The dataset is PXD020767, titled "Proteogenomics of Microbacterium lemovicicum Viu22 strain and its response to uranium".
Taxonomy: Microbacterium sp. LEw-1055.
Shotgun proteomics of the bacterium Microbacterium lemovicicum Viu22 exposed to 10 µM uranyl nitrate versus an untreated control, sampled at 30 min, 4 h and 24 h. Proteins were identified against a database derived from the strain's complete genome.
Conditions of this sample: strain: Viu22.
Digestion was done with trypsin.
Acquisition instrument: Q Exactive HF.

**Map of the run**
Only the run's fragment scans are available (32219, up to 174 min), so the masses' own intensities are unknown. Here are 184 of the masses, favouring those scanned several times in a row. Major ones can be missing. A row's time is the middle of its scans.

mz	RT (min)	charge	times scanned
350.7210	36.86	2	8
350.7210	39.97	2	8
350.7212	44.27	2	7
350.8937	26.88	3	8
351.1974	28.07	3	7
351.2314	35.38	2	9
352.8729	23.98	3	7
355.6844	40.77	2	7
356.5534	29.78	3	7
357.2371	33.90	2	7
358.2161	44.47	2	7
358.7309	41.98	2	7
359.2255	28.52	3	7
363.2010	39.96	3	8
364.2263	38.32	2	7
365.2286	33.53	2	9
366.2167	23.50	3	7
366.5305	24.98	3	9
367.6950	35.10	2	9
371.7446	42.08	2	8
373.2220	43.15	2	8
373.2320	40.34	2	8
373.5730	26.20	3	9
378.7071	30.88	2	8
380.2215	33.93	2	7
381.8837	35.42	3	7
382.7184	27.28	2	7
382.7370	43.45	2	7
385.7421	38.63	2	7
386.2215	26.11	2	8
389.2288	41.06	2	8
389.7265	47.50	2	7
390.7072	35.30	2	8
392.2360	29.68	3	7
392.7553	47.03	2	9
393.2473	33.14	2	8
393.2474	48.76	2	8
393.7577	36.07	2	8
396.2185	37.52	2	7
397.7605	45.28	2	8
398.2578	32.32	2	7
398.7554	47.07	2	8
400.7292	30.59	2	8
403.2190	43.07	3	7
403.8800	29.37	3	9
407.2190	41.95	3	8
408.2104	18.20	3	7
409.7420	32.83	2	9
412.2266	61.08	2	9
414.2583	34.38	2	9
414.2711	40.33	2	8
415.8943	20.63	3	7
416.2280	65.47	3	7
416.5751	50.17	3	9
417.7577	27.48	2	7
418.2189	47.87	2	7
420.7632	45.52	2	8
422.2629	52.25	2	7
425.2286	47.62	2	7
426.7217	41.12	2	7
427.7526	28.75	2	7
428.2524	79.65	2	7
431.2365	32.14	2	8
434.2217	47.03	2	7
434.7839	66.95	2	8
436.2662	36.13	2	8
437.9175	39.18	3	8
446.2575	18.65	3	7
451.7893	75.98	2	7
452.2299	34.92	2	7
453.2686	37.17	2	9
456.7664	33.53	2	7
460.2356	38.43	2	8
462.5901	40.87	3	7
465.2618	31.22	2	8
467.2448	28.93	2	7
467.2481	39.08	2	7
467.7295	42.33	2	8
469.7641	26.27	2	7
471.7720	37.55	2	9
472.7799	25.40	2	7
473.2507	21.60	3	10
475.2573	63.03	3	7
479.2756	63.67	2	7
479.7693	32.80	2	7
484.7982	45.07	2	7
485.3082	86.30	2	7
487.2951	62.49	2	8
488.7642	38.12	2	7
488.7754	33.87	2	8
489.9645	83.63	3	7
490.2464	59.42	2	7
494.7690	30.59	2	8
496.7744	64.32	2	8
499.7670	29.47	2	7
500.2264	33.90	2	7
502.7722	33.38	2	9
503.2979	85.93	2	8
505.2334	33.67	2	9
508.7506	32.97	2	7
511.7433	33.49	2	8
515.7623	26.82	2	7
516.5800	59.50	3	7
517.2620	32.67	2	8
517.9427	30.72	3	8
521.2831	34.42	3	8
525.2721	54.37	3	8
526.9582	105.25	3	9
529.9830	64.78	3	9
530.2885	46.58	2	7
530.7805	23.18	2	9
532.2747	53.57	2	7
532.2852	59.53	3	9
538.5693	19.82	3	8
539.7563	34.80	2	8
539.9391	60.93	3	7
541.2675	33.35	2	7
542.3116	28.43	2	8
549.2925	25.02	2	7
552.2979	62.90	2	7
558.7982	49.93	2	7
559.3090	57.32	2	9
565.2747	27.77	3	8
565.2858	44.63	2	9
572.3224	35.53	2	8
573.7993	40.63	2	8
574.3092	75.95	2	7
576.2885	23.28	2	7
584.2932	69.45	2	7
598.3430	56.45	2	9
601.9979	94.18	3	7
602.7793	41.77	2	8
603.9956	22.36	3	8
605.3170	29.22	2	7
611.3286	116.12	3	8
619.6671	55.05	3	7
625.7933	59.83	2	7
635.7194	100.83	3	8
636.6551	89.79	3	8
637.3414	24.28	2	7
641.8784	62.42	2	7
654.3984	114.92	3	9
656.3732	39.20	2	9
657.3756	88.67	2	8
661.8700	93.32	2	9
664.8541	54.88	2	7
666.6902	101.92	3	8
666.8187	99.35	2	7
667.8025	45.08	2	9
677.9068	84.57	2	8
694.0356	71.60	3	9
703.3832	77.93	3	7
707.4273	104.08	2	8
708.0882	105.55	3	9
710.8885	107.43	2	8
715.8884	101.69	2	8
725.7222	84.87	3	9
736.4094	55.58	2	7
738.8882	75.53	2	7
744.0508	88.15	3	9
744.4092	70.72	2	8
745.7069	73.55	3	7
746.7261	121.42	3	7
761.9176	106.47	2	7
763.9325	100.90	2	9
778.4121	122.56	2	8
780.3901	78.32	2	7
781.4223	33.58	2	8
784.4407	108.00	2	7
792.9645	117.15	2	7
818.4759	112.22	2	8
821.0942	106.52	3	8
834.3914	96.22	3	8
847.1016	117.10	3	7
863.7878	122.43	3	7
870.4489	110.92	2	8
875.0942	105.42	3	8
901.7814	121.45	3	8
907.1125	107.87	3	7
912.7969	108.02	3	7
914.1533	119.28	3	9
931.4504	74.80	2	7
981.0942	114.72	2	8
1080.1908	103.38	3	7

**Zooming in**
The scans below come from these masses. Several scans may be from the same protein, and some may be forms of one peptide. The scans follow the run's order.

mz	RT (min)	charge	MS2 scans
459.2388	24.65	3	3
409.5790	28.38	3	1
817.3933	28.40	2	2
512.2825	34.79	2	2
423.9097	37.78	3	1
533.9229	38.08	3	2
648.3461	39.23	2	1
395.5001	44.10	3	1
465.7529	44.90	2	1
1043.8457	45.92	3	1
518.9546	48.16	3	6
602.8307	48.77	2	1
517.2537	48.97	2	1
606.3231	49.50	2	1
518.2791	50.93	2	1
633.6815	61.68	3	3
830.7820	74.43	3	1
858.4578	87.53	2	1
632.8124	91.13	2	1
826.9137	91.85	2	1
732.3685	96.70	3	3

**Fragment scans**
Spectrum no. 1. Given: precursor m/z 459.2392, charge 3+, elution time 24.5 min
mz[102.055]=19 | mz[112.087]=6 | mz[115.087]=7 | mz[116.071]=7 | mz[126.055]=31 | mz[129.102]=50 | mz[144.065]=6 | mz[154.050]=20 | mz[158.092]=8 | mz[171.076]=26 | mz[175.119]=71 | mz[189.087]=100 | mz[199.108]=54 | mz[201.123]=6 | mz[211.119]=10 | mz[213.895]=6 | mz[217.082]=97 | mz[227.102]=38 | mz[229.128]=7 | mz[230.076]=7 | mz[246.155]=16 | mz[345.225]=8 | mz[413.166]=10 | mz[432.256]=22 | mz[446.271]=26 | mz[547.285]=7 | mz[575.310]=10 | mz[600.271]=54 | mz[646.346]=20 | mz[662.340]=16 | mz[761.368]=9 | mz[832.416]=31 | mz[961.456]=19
Peptide: AREQDLSETVAR with an M+1 precursor
Match confidence: very high
Annotated peaks: 175.12 y1 | 600.27 b5 | 446.27 y4 | 102.06 Imm-E | 662.34 y6 | 246.16 y2 | 211.12 b2-NH3 | 575.31 y5 | 345.23 y3 | 158.09 y1-NH3 | 229.13 y2-NH3 | 112.09 Imm-R-NH3

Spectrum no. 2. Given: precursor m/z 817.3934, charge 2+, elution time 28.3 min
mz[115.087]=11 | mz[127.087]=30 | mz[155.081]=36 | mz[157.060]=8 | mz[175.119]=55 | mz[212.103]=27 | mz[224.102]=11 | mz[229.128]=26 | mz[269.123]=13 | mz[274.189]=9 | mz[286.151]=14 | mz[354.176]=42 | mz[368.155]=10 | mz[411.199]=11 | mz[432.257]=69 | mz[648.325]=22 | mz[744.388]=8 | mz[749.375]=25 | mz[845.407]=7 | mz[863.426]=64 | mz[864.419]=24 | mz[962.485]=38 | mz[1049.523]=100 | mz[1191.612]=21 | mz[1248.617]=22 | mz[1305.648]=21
Peptide: none found

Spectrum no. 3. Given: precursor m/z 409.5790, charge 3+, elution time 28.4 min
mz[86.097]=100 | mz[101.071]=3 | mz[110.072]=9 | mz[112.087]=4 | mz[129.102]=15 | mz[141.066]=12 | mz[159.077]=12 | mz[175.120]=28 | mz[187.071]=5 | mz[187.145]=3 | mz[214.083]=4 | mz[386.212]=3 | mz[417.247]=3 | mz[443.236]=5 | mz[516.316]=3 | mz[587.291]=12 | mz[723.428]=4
Peptide: SKVVIIGSGPNR
Match confidence: high
Annotated peaks: 86.10 Imm-L/I | 175.12 y1 | 587.29 y6 | 443.24 y4 | 112.09 Imm-R-NH3 | 386.21 y3

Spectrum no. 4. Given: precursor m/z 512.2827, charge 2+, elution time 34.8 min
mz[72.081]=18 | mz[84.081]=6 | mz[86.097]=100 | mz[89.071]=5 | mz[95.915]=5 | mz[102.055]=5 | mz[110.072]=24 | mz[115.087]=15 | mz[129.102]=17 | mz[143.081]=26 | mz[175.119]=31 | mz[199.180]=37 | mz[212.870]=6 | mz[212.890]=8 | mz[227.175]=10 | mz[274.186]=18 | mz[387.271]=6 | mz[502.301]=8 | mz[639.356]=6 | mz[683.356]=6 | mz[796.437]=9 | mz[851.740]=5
Peptide: AAELHDLVR
Match confidence: very high
Annotated peaks: 86.10 Imm-L/I | 175.12 y1 | 143.08 b2 | 110.07 Imm-H | 72.08 Imm-V | 274.19 y2 | 115.09 a2 | 502.30 y4 | 387.27 y3 | 639.36 y5 | 102.06 Imm-E

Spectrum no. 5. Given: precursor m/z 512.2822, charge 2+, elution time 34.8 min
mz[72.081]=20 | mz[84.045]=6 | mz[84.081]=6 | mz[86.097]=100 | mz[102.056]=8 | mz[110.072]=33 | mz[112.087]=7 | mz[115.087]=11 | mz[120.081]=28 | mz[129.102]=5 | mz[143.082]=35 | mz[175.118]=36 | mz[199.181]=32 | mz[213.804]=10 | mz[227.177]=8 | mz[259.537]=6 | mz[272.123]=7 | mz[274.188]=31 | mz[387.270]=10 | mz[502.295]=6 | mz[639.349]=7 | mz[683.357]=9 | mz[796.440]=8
The same precursor as scan 4 and at about the same time. Recurring here: that scan's b2, y1, y2, y3, y4 and y5.
Peptide: AAELHDLVR
Match confidence: very high
Annotated peaks: 86.10 Imm-L/I | 175.12 y1 | 143.08 b2 | 110.07 Imm-H | 274.19 y2 | 72.08 Imm-V | 115.09 a2 | 387.27 y3 | 102.06 Imm-E | 272.12 b3 | 639.35 y5 | 112.09 Imm-R-NH3 | 502.30 y4 | 84.05 Imm-E-H2O

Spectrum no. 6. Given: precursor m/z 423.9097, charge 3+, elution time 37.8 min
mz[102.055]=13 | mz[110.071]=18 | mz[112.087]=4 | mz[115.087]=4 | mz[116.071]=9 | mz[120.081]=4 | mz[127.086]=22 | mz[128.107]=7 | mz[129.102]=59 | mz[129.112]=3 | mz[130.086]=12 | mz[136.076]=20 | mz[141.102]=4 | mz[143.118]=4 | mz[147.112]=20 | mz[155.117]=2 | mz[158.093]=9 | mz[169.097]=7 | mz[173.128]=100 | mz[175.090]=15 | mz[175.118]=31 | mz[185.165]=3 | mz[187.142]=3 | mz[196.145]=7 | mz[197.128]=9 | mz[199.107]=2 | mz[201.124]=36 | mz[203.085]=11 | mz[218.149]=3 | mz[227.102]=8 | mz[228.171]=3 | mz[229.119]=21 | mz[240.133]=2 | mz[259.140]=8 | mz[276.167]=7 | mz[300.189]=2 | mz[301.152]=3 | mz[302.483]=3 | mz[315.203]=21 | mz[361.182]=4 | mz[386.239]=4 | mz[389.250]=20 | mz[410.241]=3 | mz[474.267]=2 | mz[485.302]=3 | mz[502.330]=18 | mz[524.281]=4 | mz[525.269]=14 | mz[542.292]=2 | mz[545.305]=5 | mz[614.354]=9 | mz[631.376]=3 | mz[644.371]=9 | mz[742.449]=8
Peptide: QIKGDPELLTR
Match confidence: very high
Annotated peaks: 175.12 y1 | 389.25 y3 | 502.33 y4 | 525.27 b5-NH3 | 102.06 Imm-E | 158.09 y1-NH3 | 614.35 y5-NH3 | 259.14 y2-NH3 | 276.17 y2 | 112.09 Imm-R-NH3 | 524.28 b5-H2O | 301.15 int(KGD) | 129.11 Imm-R | 485.30 y4-NH3 | 631.38 y5 | 410.24 b4-NH3 | 542.29 b5

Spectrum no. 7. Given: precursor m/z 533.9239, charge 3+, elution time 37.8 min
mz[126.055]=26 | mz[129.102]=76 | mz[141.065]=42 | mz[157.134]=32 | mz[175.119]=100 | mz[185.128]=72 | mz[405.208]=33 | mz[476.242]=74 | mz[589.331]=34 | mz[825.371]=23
Peptide: ADATHVTEADLATER
Match confidence: high
Annotated peaks: 175.12 y1 | 476.24 y4 | 185.13 int(LA) | 589.33 y5 | 405.21 y3 | 157.13 int(LA-CO) | 825.37 b8

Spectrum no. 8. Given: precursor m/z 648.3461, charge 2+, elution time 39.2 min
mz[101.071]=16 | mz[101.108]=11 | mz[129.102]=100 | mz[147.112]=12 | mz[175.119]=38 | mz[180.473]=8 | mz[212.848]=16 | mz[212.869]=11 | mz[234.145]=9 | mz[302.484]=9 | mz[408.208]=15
Peptide: KELFAEGISSSK
Match confidence: high
Protein: GMP reductase (guaB1, A0A2T7WXU0, Microbacterium testaceum)
Annotated peaks: 129.10 y1-H2O | 408.21 y4 | 147.11 y1 | 101.11 a1 | 234.15 y2

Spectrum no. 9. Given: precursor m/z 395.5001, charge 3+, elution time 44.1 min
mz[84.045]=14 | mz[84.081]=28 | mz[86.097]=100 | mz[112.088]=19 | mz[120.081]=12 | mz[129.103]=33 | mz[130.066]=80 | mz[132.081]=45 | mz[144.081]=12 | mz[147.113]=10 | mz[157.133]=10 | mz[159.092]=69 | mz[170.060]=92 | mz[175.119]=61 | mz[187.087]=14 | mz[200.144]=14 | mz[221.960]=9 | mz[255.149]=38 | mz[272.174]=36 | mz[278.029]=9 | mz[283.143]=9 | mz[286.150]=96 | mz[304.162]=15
Peptide: none found

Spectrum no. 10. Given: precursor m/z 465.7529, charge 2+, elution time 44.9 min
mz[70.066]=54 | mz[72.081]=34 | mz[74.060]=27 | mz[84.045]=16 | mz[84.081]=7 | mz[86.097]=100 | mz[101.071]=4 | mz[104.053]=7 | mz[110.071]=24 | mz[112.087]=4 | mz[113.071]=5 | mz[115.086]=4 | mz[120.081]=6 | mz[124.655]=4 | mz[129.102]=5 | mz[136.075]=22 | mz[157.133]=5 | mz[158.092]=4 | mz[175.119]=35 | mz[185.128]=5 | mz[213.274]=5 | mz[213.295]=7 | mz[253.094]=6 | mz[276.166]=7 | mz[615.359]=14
Peptide: no peptide assigned

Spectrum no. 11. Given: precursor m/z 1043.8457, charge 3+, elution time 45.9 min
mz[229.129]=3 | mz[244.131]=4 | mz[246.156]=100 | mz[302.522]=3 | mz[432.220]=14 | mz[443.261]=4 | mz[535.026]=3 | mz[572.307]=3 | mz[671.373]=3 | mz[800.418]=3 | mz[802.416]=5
Peptide: KTAAAEVETPVVEVAGHEGAEHDVRDADAR
Match confidence: low
Annotated peaks: 246.16 y2 | 432.22 y4 | 802.42 y7 | 244.13 int(TAA) | 443.26 b5 | 800.42 b8 | 671.37 b7 | 572.31 b6 | 229.13 y2-NH3

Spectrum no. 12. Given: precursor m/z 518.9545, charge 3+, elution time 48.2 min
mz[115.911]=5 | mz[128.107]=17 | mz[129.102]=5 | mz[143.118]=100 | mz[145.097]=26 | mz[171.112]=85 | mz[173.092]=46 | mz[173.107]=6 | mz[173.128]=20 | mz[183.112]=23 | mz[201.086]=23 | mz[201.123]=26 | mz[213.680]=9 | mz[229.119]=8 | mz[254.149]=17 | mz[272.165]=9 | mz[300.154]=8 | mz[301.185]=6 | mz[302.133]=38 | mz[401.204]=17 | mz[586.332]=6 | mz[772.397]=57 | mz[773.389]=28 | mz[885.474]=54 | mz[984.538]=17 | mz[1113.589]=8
Peptide: VAVTAEVLGEERGPK
Match confidence: very high
Annotated peaks: 143.12 a2 | 171.11 b2 | 772.40 y7 | 885.47 y8 | 173.09 int(TA) | 302.13 int(TAE) | 145.10 int(TA-CO) | 201.12 int(VT) | 183.11 int(VT-H2O) | 201.09 int(AE) | 173.13 int(VT-CO) | 984.54 y9 | 401.20 int(VTAE) | 229.12 int(EV) | 1113.59 y10 | 300.15 int(AEV) | 301.19 y3 | 586.33 y5 | 129.10 y1-H2O

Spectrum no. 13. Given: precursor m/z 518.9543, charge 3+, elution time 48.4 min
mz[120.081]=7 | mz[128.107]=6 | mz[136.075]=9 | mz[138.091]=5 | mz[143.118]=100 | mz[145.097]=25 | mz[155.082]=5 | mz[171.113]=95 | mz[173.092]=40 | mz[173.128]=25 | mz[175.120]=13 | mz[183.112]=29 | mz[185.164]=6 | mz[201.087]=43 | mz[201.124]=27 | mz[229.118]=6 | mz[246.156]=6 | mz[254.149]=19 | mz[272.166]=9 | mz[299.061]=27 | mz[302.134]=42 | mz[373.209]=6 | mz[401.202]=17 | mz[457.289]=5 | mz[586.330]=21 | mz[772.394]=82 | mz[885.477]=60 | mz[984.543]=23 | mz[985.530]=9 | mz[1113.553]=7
Same precursor as scan 12 and at about the same time. Recurring here: scan 12's b2, y5, y7, y8 and y9.
Peptide: VAVTAEVLGEERGPK
Match confidence: high
Annotated peaks: 143.12 a2 | 171.11 b2 | 772.39 y7 | 885.48 y8 | 201.09 int(AE) | 302.13 int(TAE) | 173.09 int(TA) | 183.11 int(VT-H2O) | 201.12 int(VT) | 145.10 int(TA-CO) | 173.13 int(VT-CO) | 984.54 y9 | 586.33 y5 | 401.20 int(VTAE) | 229.12 int(EV) | 457.29 y4 | 155.08 int(GP)

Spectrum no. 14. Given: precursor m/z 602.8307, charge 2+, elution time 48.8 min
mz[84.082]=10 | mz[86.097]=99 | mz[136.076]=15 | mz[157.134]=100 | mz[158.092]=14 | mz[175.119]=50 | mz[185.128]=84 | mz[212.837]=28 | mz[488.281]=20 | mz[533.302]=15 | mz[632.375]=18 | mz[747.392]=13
Peptide: ALATTDVTLSGR
Match confidence: high
Annotated peaks: 157.13 a2 | 86.10 Imm-L/I | 185.13 b2 | 175.12 y1 | 632.38 y6 | 533.30 y5 | 158.09 y1-NH3 | 747.39 y7

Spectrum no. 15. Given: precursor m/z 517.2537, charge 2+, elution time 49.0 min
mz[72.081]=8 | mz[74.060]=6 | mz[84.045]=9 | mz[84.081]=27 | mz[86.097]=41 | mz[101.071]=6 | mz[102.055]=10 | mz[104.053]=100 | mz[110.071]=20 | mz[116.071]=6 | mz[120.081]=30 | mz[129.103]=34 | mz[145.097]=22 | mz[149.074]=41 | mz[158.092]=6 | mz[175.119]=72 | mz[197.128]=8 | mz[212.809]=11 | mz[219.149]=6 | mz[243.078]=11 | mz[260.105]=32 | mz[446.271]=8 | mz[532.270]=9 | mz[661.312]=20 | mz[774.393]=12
Peptide: MQIEELDR
Match confidence: very high
Annotated peaks: 104.05 Imm-M | 175.12 y1 | 86.10 Imm-L/I | 260.11 b2 | 661.31 y5 | 774.39 y6 | 243.08 b2-NH3 | 102.06 Imm-E | 532.27 y4 | 84.05 Imm-E-H2O | 101.07 Imm-Q | 158.09 y1-NH3

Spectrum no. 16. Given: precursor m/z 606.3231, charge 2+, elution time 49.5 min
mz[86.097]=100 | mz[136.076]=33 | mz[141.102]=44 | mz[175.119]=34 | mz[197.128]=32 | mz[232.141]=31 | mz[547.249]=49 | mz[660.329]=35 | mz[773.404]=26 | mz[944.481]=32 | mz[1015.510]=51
Peptide: VPAGNLLGEEGR
Match confidence: very high
Annotated peaks: 86.10 Imm-L/I | 1015.51 y10 | 547.25 y5 | 660.33 y6 | 175.12 y1 | 944.48 y9 | 197.13 b2 | 232.14 y2 | 773.40 y7

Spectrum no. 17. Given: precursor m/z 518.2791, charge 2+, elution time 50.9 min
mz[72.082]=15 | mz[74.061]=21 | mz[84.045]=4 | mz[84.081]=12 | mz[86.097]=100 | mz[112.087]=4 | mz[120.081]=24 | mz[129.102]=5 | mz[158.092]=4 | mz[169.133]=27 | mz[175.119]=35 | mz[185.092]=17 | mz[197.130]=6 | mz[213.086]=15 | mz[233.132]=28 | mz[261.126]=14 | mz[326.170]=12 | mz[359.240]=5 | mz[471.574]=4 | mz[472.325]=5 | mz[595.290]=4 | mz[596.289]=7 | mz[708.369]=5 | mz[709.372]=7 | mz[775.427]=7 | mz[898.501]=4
Peptide: M[+15.9949]LTSDIALR
Match confidence: high
Competing matches: M[+15.9949]LTSDLALR (very low)
Protein: Catalase-peroxidase (katG, A0A4Y3QIB7, Microbacterium testaceum)
Annotated peaks (best match): 86.10 Imm-L/I | 175.12 y1 | 233.13 a2 | 74.06 Imm-T | 261.13 b2 | 775.43 y7 | 197.13 b2-CH4SO | 359.24 y3 | 472.33 y4 | 112.09 Imm-R-NH3 | 158.09 y1-NH3

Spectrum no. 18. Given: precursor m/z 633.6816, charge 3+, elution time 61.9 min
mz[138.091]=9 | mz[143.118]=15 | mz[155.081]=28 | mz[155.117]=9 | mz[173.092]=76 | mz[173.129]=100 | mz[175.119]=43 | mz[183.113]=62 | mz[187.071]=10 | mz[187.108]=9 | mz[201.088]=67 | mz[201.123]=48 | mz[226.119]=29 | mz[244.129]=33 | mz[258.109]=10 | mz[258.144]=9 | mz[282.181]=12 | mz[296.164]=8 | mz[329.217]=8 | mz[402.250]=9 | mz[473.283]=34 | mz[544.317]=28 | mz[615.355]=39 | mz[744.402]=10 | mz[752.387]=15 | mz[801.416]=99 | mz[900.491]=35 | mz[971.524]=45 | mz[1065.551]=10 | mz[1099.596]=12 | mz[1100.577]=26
Peptide: VTVSGIDKQAVGEAAANIR
Match confidence: very high
Annotated peaks: 173.13 a2 | 801.42 y8 | 173.09 int(EA-CO) | 201.09 int(EA) | 183.11 b2-H2O | 201.12 b2 | 971.52 y10 | 175.12 y1 | 615.36 y6 | 900.49 y9 | 473.28 y4 | 244.13 int(DK) | 544.32 y5 | 1099.60 y11 | 282.18 b3-H2O | 744.40 y7 | 187.07 int(GE) | 258.11 int(GEA) | 258.14 int(SGI) | 187.11 int(VS) | 402.25 y3

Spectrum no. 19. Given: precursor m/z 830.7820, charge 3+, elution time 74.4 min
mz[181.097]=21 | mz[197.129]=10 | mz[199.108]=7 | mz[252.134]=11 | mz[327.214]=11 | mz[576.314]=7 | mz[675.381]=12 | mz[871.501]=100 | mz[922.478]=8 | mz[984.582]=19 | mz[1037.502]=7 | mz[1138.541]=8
Peptide: AVRPQPTGDDTPTAVLPVVTAATGR
Match confidence: high
Annotated peaks: 871.50 y9 | 181.10 int(PT-H2O) | 984.58 y10 | 675.38 y7 | 327.21 b3 | 197.13 int(PV) | 1138.54 b11 | 922.48 b9 | 576.31 y6 | 1037.50 b10 | 199.11 int(PT)

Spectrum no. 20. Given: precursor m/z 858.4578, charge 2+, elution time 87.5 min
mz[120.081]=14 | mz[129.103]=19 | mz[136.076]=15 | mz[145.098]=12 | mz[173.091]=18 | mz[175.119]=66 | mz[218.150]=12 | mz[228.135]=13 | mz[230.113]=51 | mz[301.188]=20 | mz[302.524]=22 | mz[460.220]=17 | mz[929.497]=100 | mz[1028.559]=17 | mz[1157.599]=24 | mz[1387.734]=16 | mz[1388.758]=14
Peptide: TAGVMVEVPSSALLADR
Match confidence: very high
Protein: Phosphoenolpyruvate-protein phosphotransferase (MTE01_03030, A0A4Y3QIM5, Microbacterium testaceum)
Annotated peaks: 929.50 y9 | 175.12 y1 | 230.11 b3 | 1157.60 y11 | 173.09 b2 | 1028.56 y10 | 460.22 b5 | 1387.73 y13 | 228.14 int(AGV) | 145.10 a2

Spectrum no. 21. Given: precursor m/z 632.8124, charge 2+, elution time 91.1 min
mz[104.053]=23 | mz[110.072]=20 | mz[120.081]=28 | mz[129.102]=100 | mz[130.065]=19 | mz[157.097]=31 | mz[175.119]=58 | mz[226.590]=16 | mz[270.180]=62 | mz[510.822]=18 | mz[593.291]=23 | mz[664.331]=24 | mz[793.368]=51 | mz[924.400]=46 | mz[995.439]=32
Peptide: GVLAMEAMWTR
Match confidence: very high
Annotated peaks: 129.10 a2 | 270.18 b3 | 175.12 y1 | 793.37 y6 | 924.40 y7 | 995.44 y8 | 157.10 b2 | 664.33 y5 | 593.29 y4 | 104.05 Imm-M

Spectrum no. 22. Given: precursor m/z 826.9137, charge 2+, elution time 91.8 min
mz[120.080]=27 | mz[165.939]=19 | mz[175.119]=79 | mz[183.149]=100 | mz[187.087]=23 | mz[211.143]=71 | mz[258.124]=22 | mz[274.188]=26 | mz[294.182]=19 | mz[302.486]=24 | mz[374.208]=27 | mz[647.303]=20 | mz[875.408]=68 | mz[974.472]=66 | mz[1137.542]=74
Peptide: FGTPLYVLDEDEVR
Match confidence: high
Protein: Diaminopimelate decarboxylase (lysA, A0A2T7W405, Microbacterium testaceum)
Annotated peaks: 183.15 int(PL-CO) | 175.12 y1 | 1137.54 y9 | 211.14 int(PL) | 875.41 y7 | 974.47 y8 | 120.08 Imm-F | 374.21 int(PLY) | 274.19 y2 | 187.09 b2-H2O | 647.30 y5

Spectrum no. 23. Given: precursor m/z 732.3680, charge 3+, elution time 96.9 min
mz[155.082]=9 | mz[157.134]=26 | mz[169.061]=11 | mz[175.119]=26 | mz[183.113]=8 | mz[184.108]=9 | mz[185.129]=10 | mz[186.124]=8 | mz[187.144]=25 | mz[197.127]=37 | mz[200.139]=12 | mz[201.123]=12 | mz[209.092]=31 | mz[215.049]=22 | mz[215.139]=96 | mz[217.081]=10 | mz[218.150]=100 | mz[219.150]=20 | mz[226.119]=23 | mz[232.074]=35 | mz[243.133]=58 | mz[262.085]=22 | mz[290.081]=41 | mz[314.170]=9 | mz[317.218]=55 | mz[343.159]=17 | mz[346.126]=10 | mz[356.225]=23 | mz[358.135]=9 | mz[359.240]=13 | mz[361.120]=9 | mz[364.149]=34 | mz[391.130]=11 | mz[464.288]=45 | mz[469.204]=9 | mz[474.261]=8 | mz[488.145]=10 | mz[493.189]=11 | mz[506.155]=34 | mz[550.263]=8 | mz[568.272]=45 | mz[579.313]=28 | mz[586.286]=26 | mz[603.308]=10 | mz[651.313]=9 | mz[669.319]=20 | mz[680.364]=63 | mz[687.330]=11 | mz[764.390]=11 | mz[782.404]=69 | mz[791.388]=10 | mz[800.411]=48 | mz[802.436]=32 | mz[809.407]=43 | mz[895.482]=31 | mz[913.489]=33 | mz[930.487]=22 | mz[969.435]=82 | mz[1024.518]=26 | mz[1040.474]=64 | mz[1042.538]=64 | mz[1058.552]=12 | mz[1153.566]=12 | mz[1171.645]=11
Peptide: EGDGKVTLIELAC[+57.0215]ETDFVAK
Match confidence: very high
Annotated peaks: 218.15 y2 | 215.14 int(TL) | 969.44 y8 | 782.40 b8-H2O | 1042.54 b10 | 1040.47 y9 | 680.36 y6 | 243.13 int(IE) | 317.22 y3 | 800.41 b8 | 464.29 y4 | 568.27 b6-H2O | 809.41 y7 | 290.08 int(C[+57.0215]E) | 197.13 int(TL-H2O) | 232.07 int(AC[+57.0215]) | 364.15 int(TDF) | 506.16 int(C[+57.0215]ETD) | 913.49 b9 | 895.48 b9-H2O | 579.31 y5 | 1024.52 b10-H2O | 157.13 int(LA-CO) | 586.29 b6 | 187.14 int(TL-CO) | 262.09 int(C[+57.0215]E-CO) | 669.32 b7-H2O | 200.14 y2-H2O | 1153.57 y10 | 201.12 y2-NH3 | 169.06 b2-H2O | 391.13 int(C[+57.0215]ET) | 687.33 b7 | 185.13 int(LA) | 346.13 int(ETD) | 791.39 y7-H2O | 217.08 int(TD) | 361.12 int(AC[+57.0215]E) | 469.20 b5-H2O | 314.17 int(ELA) | 186.12 int(GK)

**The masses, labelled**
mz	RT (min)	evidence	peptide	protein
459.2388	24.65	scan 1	AREQDLSETVAR with an M+1 precursor	-
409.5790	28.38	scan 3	SKVVIIGSGPNR	-
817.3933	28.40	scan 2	not assigned	-
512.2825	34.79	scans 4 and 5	AAELHDLVR	-
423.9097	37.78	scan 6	QIKGDPELLTR	-
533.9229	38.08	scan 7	ADATHVTEADLATER	-
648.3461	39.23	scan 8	KELFAEGISSSK	guaB1
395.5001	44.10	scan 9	not assigned	-
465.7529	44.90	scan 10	not assigned	-
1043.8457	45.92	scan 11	KTAAAEVETPVVEVAGHEGAEHDVRDADAR (uncertain)	-
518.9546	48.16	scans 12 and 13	VAVTAEVLGEERGPK	-
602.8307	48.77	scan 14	ALATTDVTLSGR	-
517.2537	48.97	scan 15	MQIEELDR	-
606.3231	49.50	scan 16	VPAGNLLGEEGR	-
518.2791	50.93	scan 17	M[+15.9949]LTSDIALR	katG
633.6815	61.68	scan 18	VTVSGIDKQAVGEAAANIR	-
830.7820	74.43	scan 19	AVRPQPTGDDTPTAVLPVVTAATGR	-
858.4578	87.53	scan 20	TAGVMVEVPSSALLADR	Phosphoenolpyruvate-protein phosphotransferase (A0A4Y3QIM5)
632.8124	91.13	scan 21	GVLAMEAMWTR	-
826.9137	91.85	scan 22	FGTPLYVLDEDEVR	lysA
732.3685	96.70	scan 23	EGDGKVTLIELAC[+57.0215]ETDFVAK	-